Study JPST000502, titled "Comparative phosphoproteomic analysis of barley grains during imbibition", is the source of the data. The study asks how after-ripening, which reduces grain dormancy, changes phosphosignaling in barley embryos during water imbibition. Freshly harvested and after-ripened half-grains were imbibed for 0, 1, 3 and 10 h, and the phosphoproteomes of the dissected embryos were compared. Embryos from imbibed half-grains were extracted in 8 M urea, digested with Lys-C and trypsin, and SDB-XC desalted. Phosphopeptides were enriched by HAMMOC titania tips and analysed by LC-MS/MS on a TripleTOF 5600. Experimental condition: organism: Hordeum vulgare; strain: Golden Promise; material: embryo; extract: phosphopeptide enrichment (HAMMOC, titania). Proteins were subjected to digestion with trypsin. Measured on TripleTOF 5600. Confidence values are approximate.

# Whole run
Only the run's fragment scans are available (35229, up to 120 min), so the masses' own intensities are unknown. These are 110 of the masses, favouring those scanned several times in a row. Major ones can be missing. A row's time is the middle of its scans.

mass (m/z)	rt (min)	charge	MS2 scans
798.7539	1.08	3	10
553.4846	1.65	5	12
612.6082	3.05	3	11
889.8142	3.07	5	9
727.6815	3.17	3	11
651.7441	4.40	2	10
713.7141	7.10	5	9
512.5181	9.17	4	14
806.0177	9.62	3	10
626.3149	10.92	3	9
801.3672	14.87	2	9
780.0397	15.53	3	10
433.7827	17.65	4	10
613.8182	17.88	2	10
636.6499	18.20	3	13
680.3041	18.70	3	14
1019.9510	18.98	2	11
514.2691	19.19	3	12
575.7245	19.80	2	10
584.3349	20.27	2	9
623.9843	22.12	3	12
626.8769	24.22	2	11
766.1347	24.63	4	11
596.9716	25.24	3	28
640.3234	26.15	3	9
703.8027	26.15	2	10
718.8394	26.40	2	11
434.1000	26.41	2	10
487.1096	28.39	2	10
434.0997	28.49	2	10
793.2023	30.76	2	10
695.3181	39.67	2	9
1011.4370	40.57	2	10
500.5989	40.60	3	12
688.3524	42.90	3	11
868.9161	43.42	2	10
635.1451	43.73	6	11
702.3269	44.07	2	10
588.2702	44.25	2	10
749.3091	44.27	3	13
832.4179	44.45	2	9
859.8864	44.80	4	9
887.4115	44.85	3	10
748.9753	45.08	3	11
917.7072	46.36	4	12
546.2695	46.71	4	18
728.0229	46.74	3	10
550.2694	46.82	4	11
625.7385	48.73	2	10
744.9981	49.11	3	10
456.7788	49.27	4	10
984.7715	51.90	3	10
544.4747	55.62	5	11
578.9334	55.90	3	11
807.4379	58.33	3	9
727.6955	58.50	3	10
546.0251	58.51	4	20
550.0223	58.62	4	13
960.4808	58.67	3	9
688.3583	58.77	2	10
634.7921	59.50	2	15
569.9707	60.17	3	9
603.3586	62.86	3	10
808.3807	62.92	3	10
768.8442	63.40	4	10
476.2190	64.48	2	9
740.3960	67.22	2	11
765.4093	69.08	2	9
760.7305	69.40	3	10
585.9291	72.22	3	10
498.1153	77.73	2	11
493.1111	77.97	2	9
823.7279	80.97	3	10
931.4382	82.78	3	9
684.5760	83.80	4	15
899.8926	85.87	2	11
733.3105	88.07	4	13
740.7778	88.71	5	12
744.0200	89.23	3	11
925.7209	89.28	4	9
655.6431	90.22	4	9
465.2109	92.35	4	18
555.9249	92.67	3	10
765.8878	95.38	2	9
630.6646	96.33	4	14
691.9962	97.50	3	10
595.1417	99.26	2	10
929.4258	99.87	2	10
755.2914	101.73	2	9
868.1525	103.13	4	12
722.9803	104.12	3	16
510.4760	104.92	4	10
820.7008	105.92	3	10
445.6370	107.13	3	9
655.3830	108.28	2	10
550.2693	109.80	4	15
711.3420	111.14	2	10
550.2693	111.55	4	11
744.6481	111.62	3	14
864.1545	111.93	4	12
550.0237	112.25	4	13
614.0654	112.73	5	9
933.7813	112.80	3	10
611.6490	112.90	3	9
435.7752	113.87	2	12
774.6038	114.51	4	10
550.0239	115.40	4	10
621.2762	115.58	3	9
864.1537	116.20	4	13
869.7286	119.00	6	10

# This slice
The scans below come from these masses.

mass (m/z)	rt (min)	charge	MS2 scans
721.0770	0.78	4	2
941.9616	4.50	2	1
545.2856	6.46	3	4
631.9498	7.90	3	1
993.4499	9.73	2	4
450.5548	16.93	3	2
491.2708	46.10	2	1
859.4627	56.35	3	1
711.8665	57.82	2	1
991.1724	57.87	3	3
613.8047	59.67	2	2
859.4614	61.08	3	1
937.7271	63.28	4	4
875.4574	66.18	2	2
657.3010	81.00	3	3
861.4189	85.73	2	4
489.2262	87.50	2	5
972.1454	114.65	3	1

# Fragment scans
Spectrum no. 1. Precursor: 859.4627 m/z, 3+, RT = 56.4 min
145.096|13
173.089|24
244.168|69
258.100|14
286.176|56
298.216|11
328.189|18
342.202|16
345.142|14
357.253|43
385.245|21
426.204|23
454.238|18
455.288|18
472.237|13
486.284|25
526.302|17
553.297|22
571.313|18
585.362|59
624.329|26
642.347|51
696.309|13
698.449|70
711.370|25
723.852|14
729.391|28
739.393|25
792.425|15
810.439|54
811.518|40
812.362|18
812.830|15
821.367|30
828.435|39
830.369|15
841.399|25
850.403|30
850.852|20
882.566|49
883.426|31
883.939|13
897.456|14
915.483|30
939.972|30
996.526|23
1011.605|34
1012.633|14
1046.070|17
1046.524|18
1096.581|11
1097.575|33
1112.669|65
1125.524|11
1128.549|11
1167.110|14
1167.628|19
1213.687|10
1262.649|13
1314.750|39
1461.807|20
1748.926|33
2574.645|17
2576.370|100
Best match: TALVDAASVSSLM(+15.99)TTTEAIIVEIPK, 0.99
Peak annotations: precursor+ (2576.370), y(6)+ (698.449), y(2)+ (244.168), y(10)+ (1112.669), y(5)+ (585.362), b(3)+ (286.176), b(9)-H2O+ (810.439), b(7)+ (642.347), y(8)+ (882.566), y(3)+ (357.253), y(7)+ (811.518), y(12)+ (1314.750), b(9)+ (828.435), y(9)+ (1011.605), b(12)-H2O+ (1097.575), y(16)+ (1748.926), b(10)+ (915.483), b(8)+ (729.391), b(7)-H2O+ (624.329), y(4)+ (486.284), b(8)-H2O+ (711.370), b(2)+ (173.089), b(6)-H2O+ (553.297), b(4)+ (385.245), y(13)+ (1461.807), internal LVD (328.189), b(6)+ (571.313), internal IIVE (455.288), internal IVE (342.202), internal DAAS (345.142), b(10)-H2O+ (897.456), b(13)+ (1262.649), a(2)+ (145.096), internal AII (298.216), y(21)++ (1096.581), y(11)+ (1213.687)

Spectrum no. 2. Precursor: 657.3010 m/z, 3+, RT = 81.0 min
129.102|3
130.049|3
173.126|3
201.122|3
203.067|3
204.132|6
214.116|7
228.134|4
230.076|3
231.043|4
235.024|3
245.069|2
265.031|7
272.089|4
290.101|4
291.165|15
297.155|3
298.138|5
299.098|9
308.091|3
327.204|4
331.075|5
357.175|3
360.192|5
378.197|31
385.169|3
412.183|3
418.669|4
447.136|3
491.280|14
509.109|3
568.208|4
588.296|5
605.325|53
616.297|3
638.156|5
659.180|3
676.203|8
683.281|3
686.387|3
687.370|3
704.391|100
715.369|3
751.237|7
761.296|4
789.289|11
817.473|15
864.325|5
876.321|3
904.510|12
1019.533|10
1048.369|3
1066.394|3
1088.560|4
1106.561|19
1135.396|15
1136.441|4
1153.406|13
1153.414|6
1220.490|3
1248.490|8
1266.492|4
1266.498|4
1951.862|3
Best match: DNC(+305.07)LLSDSIVNISSGK, 0.90
Peak annotations: y(7)+ (704.391), y(6)+ (605.325), y(4)+ (378.197), y(11)+ (1106.561), y(8)+ (817.473), y(3)+ (291.165), b(8)-H2O+ (1135.396), y(5)+ (491.280), y(9)+ (904.510), y(10)+ (1019.533), b(9)-H2O+ (1248.490), internal VN (214.116), b(4)+ (751.237), b(8)+ (1153.414), y(2)+ (204.132), b(3)+ (638.156), b(5)+ (864.325), y(6)-NH3+ (588.296), y(4)-H2O+ (360.192), b(9)+ (1266.498), internal IVN (327.204), internal NI (228.134), y(11)-H2O+ (1088.560), y(7)-NH3+ (687.370), internal SD (203.067), b(2)+ (230.076), y(1)-H2O+ (129.102), b(7)+ (1066.394), internal LS (201.122), internal LS-CO (173.126), y(7)-H2O+ (686.387), b(7)-H2O+ (1048.369)

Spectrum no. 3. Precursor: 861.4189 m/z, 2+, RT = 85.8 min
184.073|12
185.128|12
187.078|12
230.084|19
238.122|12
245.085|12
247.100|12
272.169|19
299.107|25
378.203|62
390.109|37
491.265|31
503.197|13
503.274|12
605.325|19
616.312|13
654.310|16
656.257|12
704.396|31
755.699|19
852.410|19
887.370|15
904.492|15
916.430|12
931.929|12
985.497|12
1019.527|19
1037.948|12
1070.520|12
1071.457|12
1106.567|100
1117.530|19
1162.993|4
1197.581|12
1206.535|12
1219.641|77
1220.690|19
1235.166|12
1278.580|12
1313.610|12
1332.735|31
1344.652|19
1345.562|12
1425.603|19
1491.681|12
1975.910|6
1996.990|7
Against scan 2, this peptide measures about 248.06 Da lighter. Recurring here: scan 2's y(4)+, y(6)+, y(7)+, y(10)+ and y(11)+.
Best match: DNC(+57.02)LLSDSIVNISSGK, 0.90
Peak annotations: y(11)+ (1106.567), y(12)+ (1219.641), y(4)+ (378.203), b(3)+ (390.109), y(7)+ (704.396), y(13)+ (1332.735), precursor-H2O++ (852.410), b(12)+ (1344.652), y(6)+ (605.325), y(10)+ (1019.527), b(10)+ (1117.530), b(8)-H2O+ (887.370), b(4)+ (503.197)

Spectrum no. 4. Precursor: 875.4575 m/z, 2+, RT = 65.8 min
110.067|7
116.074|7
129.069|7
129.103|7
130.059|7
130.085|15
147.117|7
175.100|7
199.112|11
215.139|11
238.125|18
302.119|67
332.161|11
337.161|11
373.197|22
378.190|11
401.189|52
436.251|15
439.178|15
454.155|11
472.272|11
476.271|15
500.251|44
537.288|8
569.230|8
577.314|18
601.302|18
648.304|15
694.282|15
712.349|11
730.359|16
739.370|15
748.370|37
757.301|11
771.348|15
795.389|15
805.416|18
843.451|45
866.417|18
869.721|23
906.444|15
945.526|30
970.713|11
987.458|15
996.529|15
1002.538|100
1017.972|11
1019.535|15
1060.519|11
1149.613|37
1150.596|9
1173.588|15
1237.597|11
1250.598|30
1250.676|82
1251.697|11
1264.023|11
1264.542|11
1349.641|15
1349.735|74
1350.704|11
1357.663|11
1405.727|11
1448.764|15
Best match: PGM(+15.99)VVTFGPTGLTTEVK, 0.90
Peak annotations: y(10)+ (1002.538), y(12)+ (1250.676), y(13)+ (1349.735), b(3)+ (302.119), b(4)+ (401.189), b(5)+ (500.251), b(7)+ (748.370), y(11)+ (1149.613), y(9)+ (945.526), y(5)+ (577.314), b(6)+ (601.302), b(7)-H2O+ (730.359), y(4)+ (476.271), b(12)+ (1173.588), y(1)-NH3+ (130.085), internal LT (215.139), b(11)+ (1060.519), b(14)-H2O+ (1357.663), y(1)-H2O+ (129.103)

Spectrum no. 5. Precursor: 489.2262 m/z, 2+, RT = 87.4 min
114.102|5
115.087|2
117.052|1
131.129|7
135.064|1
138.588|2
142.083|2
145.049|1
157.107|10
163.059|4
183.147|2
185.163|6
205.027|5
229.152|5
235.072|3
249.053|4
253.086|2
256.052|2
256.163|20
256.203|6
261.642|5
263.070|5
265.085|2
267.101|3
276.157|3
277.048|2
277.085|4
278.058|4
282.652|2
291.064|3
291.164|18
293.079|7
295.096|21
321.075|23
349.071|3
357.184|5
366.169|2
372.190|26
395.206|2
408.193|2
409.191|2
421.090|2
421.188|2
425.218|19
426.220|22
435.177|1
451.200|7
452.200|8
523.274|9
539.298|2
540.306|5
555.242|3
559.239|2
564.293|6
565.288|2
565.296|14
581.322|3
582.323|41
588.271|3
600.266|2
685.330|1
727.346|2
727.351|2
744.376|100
Best match: no peptide assigned

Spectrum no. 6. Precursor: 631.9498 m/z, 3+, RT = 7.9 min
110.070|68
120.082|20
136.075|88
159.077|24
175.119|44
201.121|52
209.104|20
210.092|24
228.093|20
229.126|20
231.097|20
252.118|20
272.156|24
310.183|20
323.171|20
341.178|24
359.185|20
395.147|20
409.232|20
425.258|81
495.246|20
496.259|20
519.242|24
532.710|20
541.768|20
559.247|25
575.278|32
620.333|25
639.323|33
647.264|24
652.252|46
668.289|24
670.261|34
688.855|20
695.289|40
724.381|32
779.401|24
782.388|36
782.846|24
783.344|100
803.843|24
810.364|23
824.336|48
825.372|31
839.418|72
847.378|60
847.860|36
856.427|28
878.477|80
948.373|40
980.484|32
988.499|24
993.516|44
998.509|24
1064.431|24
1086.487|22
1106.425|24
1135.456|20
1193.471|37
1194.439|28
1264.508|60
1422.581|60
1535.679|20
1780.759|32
Best match: LSSALSAASSAC(+305.07)DHIR, 0.85
Peak annotations: y(3)+ (425.258), immonium H (110.070), y(11)+ (1422.581), y(14)++ (847.378), y(9)+ (1264.508), b(2)+ (201.121), y(1)+ (175.119), y(5)+ (948.373), y(8)+ (1193.471), y(15)+ (1780.759), b(4)-H2O+ (341.178), y(7)+ (1106.425), b(14)++ (803.843), y(12)+ (1535.679)

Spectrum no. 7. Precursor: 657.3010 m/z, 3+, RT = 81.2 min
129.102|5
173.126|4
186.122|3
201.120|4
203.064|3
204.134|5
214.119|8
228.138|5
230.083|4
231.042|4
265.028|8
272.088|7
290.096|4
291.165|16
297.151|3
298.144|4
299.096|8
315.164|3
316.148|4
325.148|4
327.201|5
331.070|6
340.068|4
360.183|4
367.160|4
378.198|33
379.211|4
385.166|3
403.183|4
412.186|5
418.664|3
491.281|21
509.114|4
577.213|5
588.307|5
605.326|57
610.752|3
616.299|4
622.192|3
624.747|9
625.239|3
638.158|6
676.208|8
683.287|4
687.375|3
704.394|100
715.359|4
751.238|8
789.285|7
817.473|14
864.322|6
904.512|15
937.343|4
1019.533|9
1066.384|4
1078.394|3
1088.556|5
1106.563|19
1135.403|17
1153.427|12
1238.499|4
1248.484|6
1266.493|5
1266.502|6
Same precursor as scan 2 and at about the same time. The peaks in common include that scan's y(4)+, y(5)+, y(6)+, y(7)+, y(8)+, y(9)+, y(10)+ and y(11)+.
Best match: DNC(+305.07)LLSDSIVNISSGK, 0.85
Peak annotations: y(7)+ (704.394), y(6)+ (605.326), y(4)+ (378.198), y(5)+ (491.281), y(11)+ (1106.563), b(8)-H2O+ (1135.403), y(3)+ (291.165), y(9)+ (904.512), y(8)+ (817.473), b(8)+ (1153.427), y(10)+ (1019.533), internal VN (214.119), b(4)+ (751.238), internal SDS-H2O (272.088), b(9)+ (1266.502), b(3)+ (638.158), b(9)-H2O+ (1248.484), b(5)+ (864.322), internal IVN (327.201), y(6)-NH3+ (588.307), y(1)-H2O+ (129.102), y(11)-H2O+ (1088.556), y(2)+ (204.134), b(7)+ (1066.384), y(4)-H2O+ (360.183), internal LSD (316.148), a(9)+ (1238.499), internal SDS (290.096), internal LSDS (403.183), internal SD (203.064), internal NIS (315.164), y(7)-NH3+ (687.375), y(2)-H2O+ (186.122)

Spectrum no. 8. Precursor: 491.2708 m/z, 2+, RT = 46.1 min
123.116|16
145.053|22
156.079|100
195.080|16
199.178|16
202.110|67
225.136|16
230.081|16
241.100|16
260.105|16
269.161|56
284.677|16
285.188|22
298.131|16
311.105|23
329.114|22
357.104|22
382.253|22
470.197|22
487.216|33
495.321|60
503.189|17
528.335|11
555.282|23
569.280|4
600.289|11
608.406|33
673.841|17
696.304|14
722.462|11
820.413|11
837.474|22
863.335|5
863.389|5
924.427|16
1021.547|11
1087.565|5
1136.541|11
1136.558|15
Best match: SGDNLLLLH, 0.99
Peak annotations: y(1)+ (156.079), y(4)+ (495.321), y(2)+ (269.161), b(5)+ (487.216), y(5)+ (608.406), b(5)-NH3+ (470.197), b(4)-NH3+ (357.104), y(7)+ (837.474), b(6)+ (600.289), y(6)+ (722.462)

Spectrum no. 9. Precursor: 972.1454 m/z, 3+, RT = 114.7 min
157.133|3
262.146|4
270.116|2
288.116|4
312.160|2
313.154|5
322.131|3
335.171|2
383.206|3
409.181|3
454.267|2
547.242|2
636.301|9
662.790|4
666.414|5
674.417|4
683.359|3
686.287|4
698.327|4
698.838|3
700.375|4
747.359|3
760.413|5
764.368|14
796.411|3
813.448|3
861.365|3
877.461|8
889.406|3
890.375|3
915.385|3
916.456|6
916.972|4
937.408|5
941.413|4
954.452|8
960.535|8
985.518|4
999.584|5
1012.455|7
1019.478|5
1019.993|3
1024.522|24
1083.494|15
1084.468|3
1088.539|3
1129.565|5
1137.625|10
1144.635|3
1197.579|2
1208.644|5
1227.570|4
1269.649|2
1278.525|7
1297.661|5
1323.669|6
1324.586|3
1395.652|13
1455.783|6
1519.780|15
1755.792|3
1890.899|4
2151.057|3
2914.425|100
Best match: APPS(+79.97)PRPSAAAPSGAPVDALFLQNLM(+15.99)SR, 0.95
Peak annotations: precursor+ (2914.425), y(8)+ (1024.522), b(11)+ (1083.494), y(13)+ (1519.780), y(6)+ (764.368), b(15)+ (1395.652), y(9)+ (1137.625), y(5)+ (636.301), y(7)+ (877.461), b(10)+ (1012.455), y(11)+ (1323.669), y(17)++ (916.456), y(13)-CH4SO+ (1455.783), y(10)+ (1208.644), y(13)++ (760.413), b(15)-H3PO4+ (1297.661), b(21)++ (1019.478), b(20)+ (1890.899), b(15)++ (698.327), y(2)+ (262.146), b(9)+ (941.413), b(14)++ (662.790), b(6)+ (686.287), b(11)-H3PO4+ (985.518), y(3)+ (409.181), y(10)-CH4SO+ (1144.635), b(14)+ (1324.586), y(7)-CH4SO+ (813.448), b(19)++ (889.406), b(22)+ (2151.057), y(6)-NH3+ (747.359), b(4)-H3PO4+ (335.171)

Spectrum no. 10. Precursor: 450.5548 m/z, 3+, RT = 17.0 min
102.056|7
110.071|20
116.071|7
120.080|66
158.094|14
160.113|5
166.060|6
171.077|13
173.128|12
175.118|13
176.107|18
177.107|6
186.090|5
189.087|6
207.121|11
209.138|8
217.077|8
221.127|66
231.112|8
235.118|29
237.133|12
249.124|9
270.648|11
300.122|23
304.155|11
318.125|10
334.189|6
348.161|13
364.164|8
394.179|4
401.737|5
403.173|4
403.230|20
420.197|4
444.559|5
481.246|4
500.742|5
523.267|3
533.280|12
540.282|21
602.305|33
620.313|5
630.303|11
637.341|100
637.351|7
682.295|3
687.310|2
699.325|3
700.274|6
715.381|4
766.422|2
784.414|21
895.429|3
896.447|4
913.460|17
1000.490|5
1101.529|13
Best match: TFTSEFPHVER, 0.99
Peak annotations: y(5)+ (637.341), a(2)+ (221.127), immonium F (120.080), internal PH (235.118), y(6)+ (784.414), y(4)+ (540.282), immonium H (110.071), y(3)+ (403.230), y(7)+ (913.460), y(1)-NH3+ (158.094), y(1)+ (175.118), y(9)+ (1101.529), internal TS-H2O (171.077), internal HV (237.133), y(4)++ (270.648), b(2)+ (249.124), internal HV-CO (209.138), b(2)-H2O+ (231.112), immonium E (102.056), internal PHV (334.189), internal TS (189.087), y(8)+ (1000.490), precursor-H2O+++ (444.559), y(8)++ (500.742), y(5)-NH3+ (620.313), y(4)-NH3+ (523.267), y(7)-H2O+ (895.429)

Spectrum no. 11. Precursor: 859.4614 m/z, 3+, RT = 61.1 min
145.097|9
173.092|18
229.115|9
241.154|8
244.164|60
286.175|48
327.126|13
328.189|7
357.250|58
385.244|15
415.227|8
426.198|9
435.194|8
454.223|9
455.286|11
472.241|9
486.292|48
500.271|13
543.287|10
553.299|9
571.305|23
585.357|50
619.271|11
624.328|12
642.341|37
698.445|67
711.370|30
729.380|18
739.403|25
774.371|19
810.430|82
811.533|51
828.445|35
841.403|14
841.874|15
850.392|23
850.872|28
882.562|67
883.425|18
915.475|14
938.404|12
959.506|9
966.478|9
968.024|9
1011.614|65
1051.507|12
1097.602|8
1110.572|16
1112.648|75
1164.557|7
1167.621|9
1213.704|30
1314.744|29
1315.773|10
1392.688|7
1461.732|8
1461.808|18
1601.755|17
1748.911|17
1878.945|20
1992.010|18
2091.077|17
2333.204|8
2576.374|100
The same precursor as scan 1, but 5 min later. The peaks in common include that scan's y(7)+, y(8)+, y(9)+, y(10)+, y(11)+, y(12)+, y(13)+ and y(16)+.
Best match: TALVDAASVSSLM(+15.99)TTTEAIIVEIPK, 0.99
Peak annotations: precursor+ (2576.374), b(9)-H2O+ (810.430), y(10)+ (1112.648), y(6)+ (698.445), y(8)+ (882.562), y(9)+ (1011.614), y(2)+ (244.164), y(3)+ (357.250), y(7)+ (811.533), y(5)+ (585.357), y(4)+ (486.292), b(3)+ (286.175), b(7)+ (642.341), b(9)+ (828.445), b(8)-H2O+ (711.370), y(11)+ (1213.704), y(12)+ (1314.744), b(6)+ (571.305), b(19)+ (1878.945), y(13)+ (1461.808), b(2)+ (173.092), b(8)+ (729.380), b(20)+ (1992.010), y(16)+ (1748.911), b(21)+ (2091.077), b(4)+ (385.244), b(10)+ (915.475), b(5)+ (500.271), b(7)-H2O+ (624.328), internal IIVE (455.286), y(18)-NH3++ (959.506), b(6)-H2O+ (553.299), a(2)+ (145.097), y(18)++ (968.024), b(23)+ (2333.204), b(12)-H2O+ (1097.602), internal SSLM(+15.99) (435.194), internal LVD (328.189)

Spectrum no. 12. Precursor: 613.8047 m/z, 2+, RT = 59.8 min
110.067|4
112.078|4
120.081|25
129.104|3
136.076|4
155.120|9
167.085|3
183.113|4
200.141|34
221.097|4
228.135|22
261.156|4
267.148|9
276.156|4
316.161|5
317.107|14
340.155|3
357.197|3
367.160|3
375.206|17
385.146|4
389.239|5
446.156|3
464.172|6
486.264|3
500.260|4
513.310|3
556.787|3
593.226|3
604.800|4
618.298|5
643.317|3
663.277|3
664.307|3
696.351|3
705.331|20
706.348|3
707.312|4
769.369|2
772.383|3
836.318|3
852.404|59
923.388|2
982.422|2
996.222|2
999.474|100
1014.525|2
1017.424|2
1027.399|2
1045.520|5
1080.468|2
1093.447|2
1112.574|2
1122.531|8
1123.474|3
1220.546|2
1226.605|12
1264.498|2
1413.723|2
Best match: NLFFSNDIEK, 0.99
Peak annotations: y(8)+ (999.474), y(7)+ (852.404), a(2)+ (200.141), immonium F (120.081), b(2)+ (228.135), y(6)+ (705.331), b(3)+ (375.206), internal SND (317.107), precursor+ (1226.605), y(5)+ (618.298), y(3)+ (389.239), y(2)+ (276.156), precursor-H2O++ (604.800), y(1)-H2O+ (129.104), b(3)-H2O+ (357.197), y(4)-H2O+ (486.264), y(9)++ (556.787), y(9)+ (1112.574)

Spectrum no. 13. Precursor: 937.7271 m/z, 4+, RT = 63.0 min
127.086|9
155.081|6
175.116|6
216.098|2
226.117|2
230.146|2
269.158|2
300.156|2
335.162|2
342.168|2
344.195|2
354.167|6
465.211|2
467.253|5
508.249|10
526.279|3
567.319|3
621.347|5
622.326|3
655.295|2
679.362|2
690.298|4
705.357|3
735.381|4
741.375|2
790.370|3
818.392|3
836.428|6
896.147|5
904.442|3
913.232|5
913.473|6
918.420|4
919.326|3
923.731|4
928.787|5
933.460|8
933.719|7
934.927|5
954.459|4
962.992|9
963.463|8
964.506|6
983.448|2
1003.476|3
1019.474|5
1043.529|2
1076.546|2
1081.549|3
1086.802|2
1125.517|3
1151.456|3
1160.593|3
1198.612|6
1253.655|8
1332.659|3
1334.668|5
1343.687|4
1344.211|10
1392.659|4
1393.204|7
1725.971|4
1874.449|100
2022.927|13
Best match: GPPQQINTKPPLLNNLGSASNVSS(+79.97)PIAVNSERPDR, 0.60 / GPPQQINTKPPLLNNLGSASNVS(+79.97)SPIAVNSERPDR, 0.20
Too few site-determining ions to place the modification firmly.
Peak annotations under the best match: precursor++ (1874.449), y(19)+ (2022.927), b(5)+ (508.249), y(19)-H3PO4++ (962.992), a(2)+ (127.086), y(11)+ (1253.655), precursor-NH3++++ (933.460), precursor-NH3++++ 13C (933.719), y(33)+++ (1198.612), b(9)+ (964.506), y(1)+ (175.116), b(2)+ (155.081), b(8)+ (836.428), precursor-H3PO4++++ (913.232), b(6)+ (621.347), y(26)+++ (928.787), b(16)+ (1725.971), b(7)+ (735.381), y(8)-H2O+ (954.459), y(26)-H3PO4++ (1343.687), y(21)++ (1125.517), y(13)-H3PO4++ (705.357), y(4)-NH3+ (526.279), y(18)++ (983.448), y(6)-H2O+ (741.375), y(9)+ (1043.529), y(21)-H3PO4++ (1076.546), internal GSA (216.098)

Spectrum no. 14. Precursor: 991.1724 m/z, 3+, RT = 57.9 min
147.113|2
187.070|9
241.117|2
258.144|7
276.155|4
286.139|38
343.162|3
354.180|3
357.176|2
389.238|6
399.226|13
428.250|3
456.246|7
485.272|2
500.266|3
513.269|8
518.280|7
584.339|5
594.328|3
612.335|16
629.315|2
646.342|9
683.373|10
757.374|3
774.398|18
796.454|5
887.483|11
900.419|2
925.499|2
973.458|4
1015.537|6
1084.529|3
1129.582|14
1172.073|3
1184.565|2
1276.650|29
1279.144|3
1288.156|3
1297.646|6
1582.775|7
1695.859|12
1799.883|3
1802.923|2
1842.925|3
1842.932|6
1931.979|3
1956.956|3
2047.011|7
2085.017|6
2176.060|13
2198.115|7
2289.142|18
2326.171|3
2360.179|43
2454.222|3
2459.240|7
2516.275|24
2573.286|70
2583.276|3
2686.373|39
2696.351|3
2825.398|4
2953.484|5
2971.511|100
Best match: DAVLGGVALEDEQREIFNQIQQELEK, 0.99
Peak annotations: precursor+ (2971.511), y(22)+ (2573.286), y(19)+ (2360.179), y(23)+ (2686.373), b(3)+ (286.139), y(10)+ (1276.650), y(21)+ (2516.275), y(18)+ (2289.142), y(6)+ (774.398), b(7)+ (612.335), y(9)+ (1129.582), y(17)+ (2176.060), b(4)+ (399.226), b(16)+ (1695.859), y(7)+ (887.483), b(8)+ (683.373), y(5)+ (646.342), b(2)+ (187.070), b(6)+ (513.269), b(5)+ (456.246), a(3)+ (258.144), b(20)+ (2198.115), y(20)+ (2459.240), y(16)+ (2047.011), b(15)+ (1582.775), y(4)+ (518.280), b(19)+ (2085.017), y(8)+ (1015.537), y(3)+ (389.238), b(13)+ (1297.646), b(9)+ (796.454), a(7)+ (584.339), y(2)+ (276.155), b(25)+ (2825.398), b(24)+ (2696.351), y(6)-NH3+ (757.374), b(17)+ (1842.925), b(23)+ (2583.276), y(19)-NH3++ (1172.073), b(22)+ (2454.222), b(18)+ (1956.956), b(7)-H2O+ (594.328), a(5)+ (428.250), b(21)+ (2326.171), y(15)+ (1931.979), y(4)-H2O+ (500.266), b(10)+ (925.499), y(5)-NH3+ (629.315), y(1)+ (147.113), y(14)+ (1802.923), a(6)+ (485.272)

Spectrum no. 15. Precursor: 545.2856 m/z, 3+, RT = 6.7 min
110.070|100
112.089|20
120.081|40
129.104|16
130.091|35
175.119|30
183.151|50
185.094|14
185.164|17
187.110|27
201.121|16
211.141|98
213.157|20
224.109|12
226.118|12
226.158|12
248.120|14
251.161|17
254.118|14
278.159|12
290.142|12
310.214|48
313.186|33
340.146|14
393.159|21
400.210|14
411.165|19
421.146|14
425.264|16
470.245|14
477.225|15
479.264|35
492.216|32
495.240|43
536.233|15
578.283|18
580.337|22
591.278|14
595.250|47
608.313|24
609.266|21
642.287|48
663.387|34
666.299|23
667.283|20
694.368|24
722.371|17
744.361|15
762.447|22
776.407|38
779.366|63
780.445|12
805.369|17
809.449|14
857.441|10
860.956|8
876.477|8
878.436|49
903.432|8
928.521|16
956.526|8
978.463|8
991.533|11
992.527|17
Best match: none found

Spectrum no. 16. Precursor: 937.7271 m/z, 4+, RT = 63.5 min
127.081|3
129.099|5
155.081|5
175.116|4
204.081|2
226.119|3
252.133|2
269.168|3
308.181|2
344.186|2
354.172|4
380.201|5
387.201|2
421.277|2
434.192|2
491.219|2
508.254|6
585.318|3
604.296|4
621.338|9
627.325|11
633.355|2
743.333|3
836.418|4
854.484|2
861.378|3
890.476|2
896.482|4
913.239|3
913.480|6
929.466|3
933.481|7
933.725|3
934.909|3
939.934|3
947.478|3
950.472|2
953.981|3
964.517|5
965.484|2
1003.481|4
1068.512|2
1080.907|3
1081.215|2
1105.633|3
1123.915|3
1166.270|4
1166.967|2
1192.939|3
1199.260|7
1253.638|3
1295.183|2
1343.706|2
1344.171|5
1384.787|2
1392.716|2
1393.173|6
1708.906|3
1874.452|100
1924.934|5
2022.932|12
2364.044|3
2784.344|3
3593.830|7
Best match: GPPQQINTKPPLLNNLGSASNVSS(+79.97)PIAVNSERPDR, 0.45 / GPPQQINTKPPLLNNLGSAS(+79.97)NVSSPIAVNSERPDR, 0.25 / GPPQQINTKPPLLNNLGSASNVS(+79.97)SPIAVNSERPDR, 0.15
Too few site-determining ions to place the modification firmly.
Peak annotations under the best match: precursor++ (1874.452), y(19)+ (2022.932), y(11)++ (627.325), b(6)+ (621.338), y(33)+ (3593.830), precursor-NH3++++ (933.481), b(5)+ (508.254), b(9)+ (964.517), b(2)+ (155.081), y(25)++ (1344.171), y(19)-H3PO4+ (1924.934), y(32)+++ (1166.270), b(8)+ (836.418), y(1)+ (175.116), precursor-NH3++++ 13C (933.725), y(17)++ (939.934), b(9)-NH3+ (947.478), precursor-H3PO4++++ (913.239), y(11)+ (1253.638), b(16)-NH3+ (1708.906), y(26)+ (2784.344), b(16)-H2O++ (854.484), y(26)-H3PO4++ (1343.706), y(20)++ (1068.512), b(3)+ (252.133), y(3)+ (387.201), internal PPLL (421.277), b(5)-NH3+ (491.219), y(25)-H3PO4++ (1295.183), b(13)+ (1384.787)

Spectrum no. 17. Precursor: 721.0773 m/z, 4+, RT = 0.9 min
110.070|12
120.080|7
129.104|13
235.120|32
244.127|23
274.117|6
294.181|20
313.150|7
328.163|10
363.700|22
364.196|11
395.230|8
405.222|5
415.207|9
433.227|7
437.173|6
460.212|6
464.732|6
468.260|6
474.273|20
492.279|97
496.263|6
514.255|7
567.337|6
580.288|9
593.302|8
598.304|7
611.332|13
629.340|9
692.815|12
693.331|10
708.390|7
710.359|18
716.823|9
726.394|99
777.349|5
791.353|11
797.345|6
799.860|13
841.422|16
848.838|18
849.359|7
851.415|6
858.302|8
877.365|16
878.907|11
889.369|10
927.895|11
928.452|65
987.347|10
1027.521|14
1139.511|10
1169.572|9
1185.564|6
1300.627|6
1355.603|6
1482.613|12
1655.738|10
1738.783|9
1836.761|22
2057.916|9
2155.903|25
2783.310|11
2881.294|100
Best match: KDS(+79.97)FGNEEPRGGQVDGTVSDPHPTFK, 0.99
Peak annotations: precursor+ (2881.294), y(6)+ (726.394), y(4)+ (492.279), y(8)+ (928.452), internal PH (235.120), b(20)+ (2155.903), b(2)+ (244.127), y(6)++ (363.700), b(17)-H2O+ (1836.761), y(2)+ (294.181), y(4)-H2O+ (474.273), b(15)++ (848.838), y(7)+ (841.422), b(16)++ (877.365), y(9)+ (1027.521), y(5)-H2O+ (611.332), b(15)-H3PO4++ (799.860), y(1)-H2O+ (129.104), b(13)+ (1482.613), immonium H (110.070), b(13)-H3PO4++ (692.815), b(17)-H3PO4++ (878.907), b(14)++ (791.353), b(17)++ (927.895), b(8)+ (987.347), b(8)-H3PO4+ (889.369), b(16)-H3PO4+ (1655.738), internal PHPTF (580.288), b(20)-H3PO4+ (2057.916), y(5)+ (629.340), precursor-NH3++++ (716.823), y(11)++ (593.302), y(3)+ (395.230), b(7)+ (858.302), y(9)++ (514.255), immonium F (120.080), b(3)-H3PO4+ (313.150), y(6)-H2O+ (708.390), internal PRGGQ (496.263), y(8)++ (464.732), b(22)+++ (797.345), y(12)+ (1300.627), b(4)-H3PO4+ (460.212)

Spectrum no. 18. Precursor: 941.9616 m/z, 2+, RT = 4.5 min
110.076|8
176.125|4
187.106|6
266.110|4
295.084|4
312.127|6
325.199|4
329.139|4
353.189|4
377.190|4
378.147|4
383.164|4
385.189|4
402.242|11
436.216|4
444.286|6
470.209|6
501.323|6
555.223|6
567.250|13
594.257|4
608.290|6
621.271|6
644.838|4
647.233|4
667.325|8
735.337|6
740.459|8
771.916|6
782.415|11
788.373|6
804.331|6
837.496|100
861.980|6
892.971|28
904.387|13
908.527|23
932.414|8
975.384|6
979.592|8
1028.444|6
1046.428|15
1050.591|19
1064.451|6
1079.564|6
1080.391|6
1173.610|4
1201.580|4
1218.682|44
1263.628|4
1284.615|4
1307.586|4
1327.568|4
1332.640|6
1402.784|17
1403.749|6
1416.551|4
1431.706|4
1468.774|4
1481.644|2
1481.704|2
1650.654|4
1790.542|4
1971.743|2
Best match: AGGGAS(+79.97)PSPAAAAPPAAVQVR, 0.90
Peak annotations: y(8)+ (837.496), y(13)+ (1218.682), precursor-H3PO4++ (892.971), y(9)+ (908.527), y(11)+ (1050.591), y(15)+ (1402.784), b(13)+ (1046.428), b(8)-H3PO4+ (567.250), y(3)+ (402.242), y(4)+ (501.323), b(10)-H3PO4+ (735.337), y(17)-H3PO4++ (771.916), b(12)+ (975.384), b(6)-H3PO4+ (383.164), b(17)-H3PO4+ (1284.615), b(18)+ (1481.704)

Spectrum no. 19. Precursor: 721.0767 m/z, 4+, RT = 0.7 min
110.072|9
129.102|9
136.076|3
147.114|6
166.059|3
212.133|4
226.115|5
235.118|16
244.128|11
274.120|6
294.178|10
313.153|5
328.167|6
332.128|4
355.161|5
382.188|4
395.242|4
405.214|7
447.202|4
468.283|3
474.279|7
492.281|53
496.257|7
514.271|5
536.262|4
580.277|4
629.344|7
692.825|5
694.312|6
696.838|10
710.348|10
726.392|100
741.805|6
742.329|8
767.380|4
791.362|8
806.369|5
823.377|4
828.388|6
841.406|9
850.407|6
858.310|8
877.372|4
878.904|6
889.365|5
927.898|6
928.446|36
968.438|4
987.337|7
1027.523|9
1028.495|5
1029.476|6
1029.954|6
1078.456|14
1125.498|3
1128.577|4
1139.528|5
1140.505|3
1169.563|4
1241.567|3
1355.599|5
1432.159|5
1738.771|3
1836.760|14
The same precursor as scan 17 and at about the same time. Shared peaks include scan 17's b(17)++, y(2)+, y(4)+, y(5)+, y(6)+, y(7)+, y(8)+ and y(9)+.
Best match: KDS(+79.97)FGNEEPRGGQVDGTVSDPHPTFK, 0.99
Peak annotations: y(6)+ (726.392), y(4)+ (492.281), y(8)+ (928.446), internal PH (235.118), b(20)++ (1078.456), b(17)-H2O+ (1836.760), b(2)+ (244.128), y(2)+ (294.178), y(9)+ (1027.523), immonium H (110.072), y(1)-H2O+ (129.102), y(7)+ (841.406), b(7)+ (858.310), y(5)+ (629.344), b(8)+ (987.337), y(4)-H2O+ (474.279), y(1)+ (147.114), b(16)-H3PO4++ (828.388), b(17)-H3PO4++ (878.904), b(17)++ (927.898), b(13)++ (741.805), b(20)-H3PO4++ (1029.476), b(8)-H3PO4+ (889.365), b(2)-H2O+ (226.115), b(3)-H3PO4+ (313.153), b(13)-H3PO4++ (692.825), y(9)++ (514.271), y(10)+ (1128.577), internal DPHP (447.202), b(16)++ (877.372)

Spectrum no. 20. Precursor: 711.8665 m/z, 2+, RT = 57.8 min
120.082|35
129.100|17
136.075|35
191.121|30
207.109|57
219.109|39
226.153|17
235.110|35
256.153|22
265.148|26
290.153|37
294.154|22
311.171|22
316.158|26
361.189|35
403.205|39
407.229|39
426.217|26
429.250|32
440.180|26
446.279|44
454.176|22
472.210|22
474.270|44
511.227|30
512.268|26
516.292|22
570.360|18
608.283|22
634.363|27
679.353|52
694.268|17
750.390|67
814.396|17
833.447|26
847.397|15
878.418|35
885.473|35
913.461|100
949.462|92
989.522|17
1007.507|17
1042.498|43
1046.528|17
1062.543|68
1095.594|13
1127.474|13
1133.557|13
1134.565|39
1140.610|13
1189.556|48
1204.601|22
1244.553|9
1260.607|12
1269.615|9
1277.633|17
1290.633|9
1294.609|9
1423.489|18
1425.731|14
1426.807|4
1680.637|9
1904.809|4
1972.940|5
Best match: AFAALADEGGLIM(+15.99)K, 0.99
Peak annotations: y(9)+ (949.462), y(10)+ (1062.543), b(5)+ (474.270), b(2)+ (219.109), y(3)+ (407.229), b(3)+ (290.153), b(4)+ (361.189), immonium F (120.082), y(8)+ (878.418), a(2)+ (191.121), y(6)+ (634.363), y(2)+ (294.154), y(12)+ (1204.601), y(6)-CH4SO+ (570.360), y(1)-H2O+ (129.100)

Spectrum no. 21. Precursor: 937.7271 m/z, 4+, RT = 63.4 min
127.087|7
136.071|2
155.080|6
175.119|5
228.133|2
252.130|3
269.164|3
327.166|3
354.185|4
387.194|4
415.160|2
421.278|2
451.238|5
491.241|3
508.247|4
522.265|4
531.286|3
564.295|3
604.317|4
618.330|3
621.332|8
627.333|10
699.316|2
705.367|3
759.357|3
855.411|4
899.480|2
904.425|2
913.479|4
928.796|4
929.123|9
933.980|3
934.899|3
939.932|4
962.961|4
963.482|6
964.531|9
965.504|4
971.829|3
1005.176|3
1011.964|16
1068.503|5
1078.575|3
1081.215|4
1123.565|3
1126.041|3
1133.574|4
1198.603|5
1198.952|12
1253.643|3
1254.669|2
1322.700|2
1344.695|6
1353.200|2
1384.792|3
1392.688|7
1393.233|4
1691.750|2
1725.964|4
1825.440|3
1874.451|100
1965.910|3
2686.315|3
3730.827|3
Best match: GPPQQINTKPPLLNNLGSASNVSS(+79.97)PIAVNSERPDR, 0.80 / GPPQQINTKPPLLNNLGSASNVS(+79.97)SPIAVNSERPDR, 0.15
Too few site-determining ions to place the modification firmly.
Peak annotations under the best match: precursor++ (1874.451), y(19)++ (1011.964), y(11)++ (627.333), y(26)+++ 13C (929.123), b(9)+ (964.531), b(6)+ (621.332), y(26)++ (1392.688), a(2)+ (127.087), b(26)-NH3++ (1344.695), b(2)+ (155.080), y(20)++ (1068.503), y(1)+ (175.119), y(33)+++ (1198.603), y(17)++ (939.932), y(19)-H3PO4++ (962.961), y(7)-H2O+ (855.411), b(5)+ (508.247), b(16)+ (1725.964), y(3)+ (387.194), y(9)++ (522.265), b(6)-NH3+ (604.317), y(26)+++ (928.796), y(22)-H3PO4++ (1133.574), b(10)++ (531.286), b(3)+ (252.130), b(13)+ (1384.792), y(18)+ (1965.910), y(28)+++ (1005.176), y(13)-H3PO4++ (705.367), y(11)+ (1253.643), y(11)-H2O++ (618.330), y(31)+++ (1123.565), internal PPLL (421.278), internal IN (228.133), y(16)++ (904.425), b(12)-NH3+ (1254.669), y(12)-H3PO4+ (1322.700), b(26)++ (1353.200)

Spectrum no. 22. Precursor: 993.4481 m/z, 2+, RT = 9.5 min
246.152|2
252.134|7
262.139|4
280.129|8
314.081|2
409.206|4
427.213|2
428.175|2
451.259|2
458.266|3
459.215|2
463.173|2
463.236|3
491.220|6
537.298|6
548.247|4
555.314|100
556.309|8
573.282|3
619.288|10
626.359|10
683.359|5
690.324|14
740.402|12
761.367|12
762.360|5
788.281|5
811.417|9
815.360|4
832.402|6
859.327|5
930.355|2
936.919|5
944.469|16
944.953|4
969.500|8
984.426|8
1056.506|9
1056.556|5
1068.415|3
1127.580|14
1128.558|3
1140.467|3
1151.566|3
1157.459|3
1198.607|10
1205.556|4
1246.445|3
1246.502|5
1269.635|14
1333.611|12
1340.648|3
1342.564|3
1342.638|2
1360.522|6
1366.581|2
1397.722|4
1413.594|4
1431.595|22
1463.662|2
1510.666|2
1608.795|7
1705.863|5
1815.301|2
Best match: (+42.01)-AS(+79.97)PPNGAAAASSAAGGAPPVDK, 0.99
Peak annotations: y(5)+ (555.314), b(17)+ (1431.595), precursor-H3PO4++ (944.469), b(8)-H3PO4+ (690.324), y(15)+ (1269.635), y(13)+ (1127.580), y(8)+ (740.402), b(17)-H3PO4+ (1333.611), b(9)-H3PO4+ (761.367), b(7)-H3PO4+ (619.288), y(6)+ (626.359), y(14)+ (1198.607), y(9)+ (811.417), y(11)+ (969.500), b(3)-H3PO4+ (280.129), y(19)+ (1608.795), b(10)-H3PO4+ (832.402), y(5)-H2O+ (537.298), b(5)-H3PO4+ (491.220), b(9)+ (859.327), b(14)+ (1246.502), y(7)+ (683.359), y(21)++ (936.919), y(20)+ (1705.863), internal PPVD (409.206), b(6)-H3PO4+ (548.247), y(17)+ (1397.722), y(2)+ (262.139), b(15)-H3PO4+ (1205.556), b(17)-H2O+ (1413.594), b(16)-H2O+ (1342.564), b(13)-H2O+ (1157.459), y(4)+ (458.266), b(10)+ (930.355)

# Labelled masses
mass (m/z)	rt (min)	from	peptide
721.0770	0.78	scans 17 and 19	KDS(+79.97)FGNEEPRGGQVDGTVSDPHPTFK
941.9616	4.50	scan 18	AGGGAS(+79.97)PSPAAAAPPAAVQVR
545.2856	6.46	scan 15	unknown
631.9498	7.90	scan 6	LSSALSAASSAC(+305.07)DHIR
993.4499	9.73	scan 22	(+42.01)-AS(+79.97)PPNGAAAASSAAGGAPPVDK
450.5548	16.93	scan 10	TFTSEFPHVER
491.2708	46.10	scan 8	SGDNLLLLH
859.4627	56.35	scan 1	TALVDAASVSSLM(+15.99)TTTEAIIVEIPK
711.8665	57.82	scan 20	AFAALADEGGLIM(+15.99)K
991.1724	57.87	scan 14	DAVLGGVALEDEQREIFNQIQQELEK
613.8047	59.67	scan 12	NLFFSNDIEK
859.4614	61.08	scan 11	TALVDAASVSSLM(+15.99)TTTEAIIVEIPK
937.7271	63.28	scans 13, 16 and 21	GPPQQINTKPPLLNNLGSASNVSS(+79.97)PIAVNSERPDR (site uncertain)
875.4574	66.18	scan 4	PGM(+15.99)VVTFGPTGLTTEVK
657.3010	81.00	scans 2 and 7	DNC(+305.07)LLSDSIVNISSGK
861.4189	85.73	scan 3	DNC(+57.02)LLSDSIVNISSGK
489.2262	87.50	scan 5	unknown
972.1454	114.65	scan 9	APPS(+79.97)PRPSAAAPSGAPVDALFLQNLM(+15.99)SR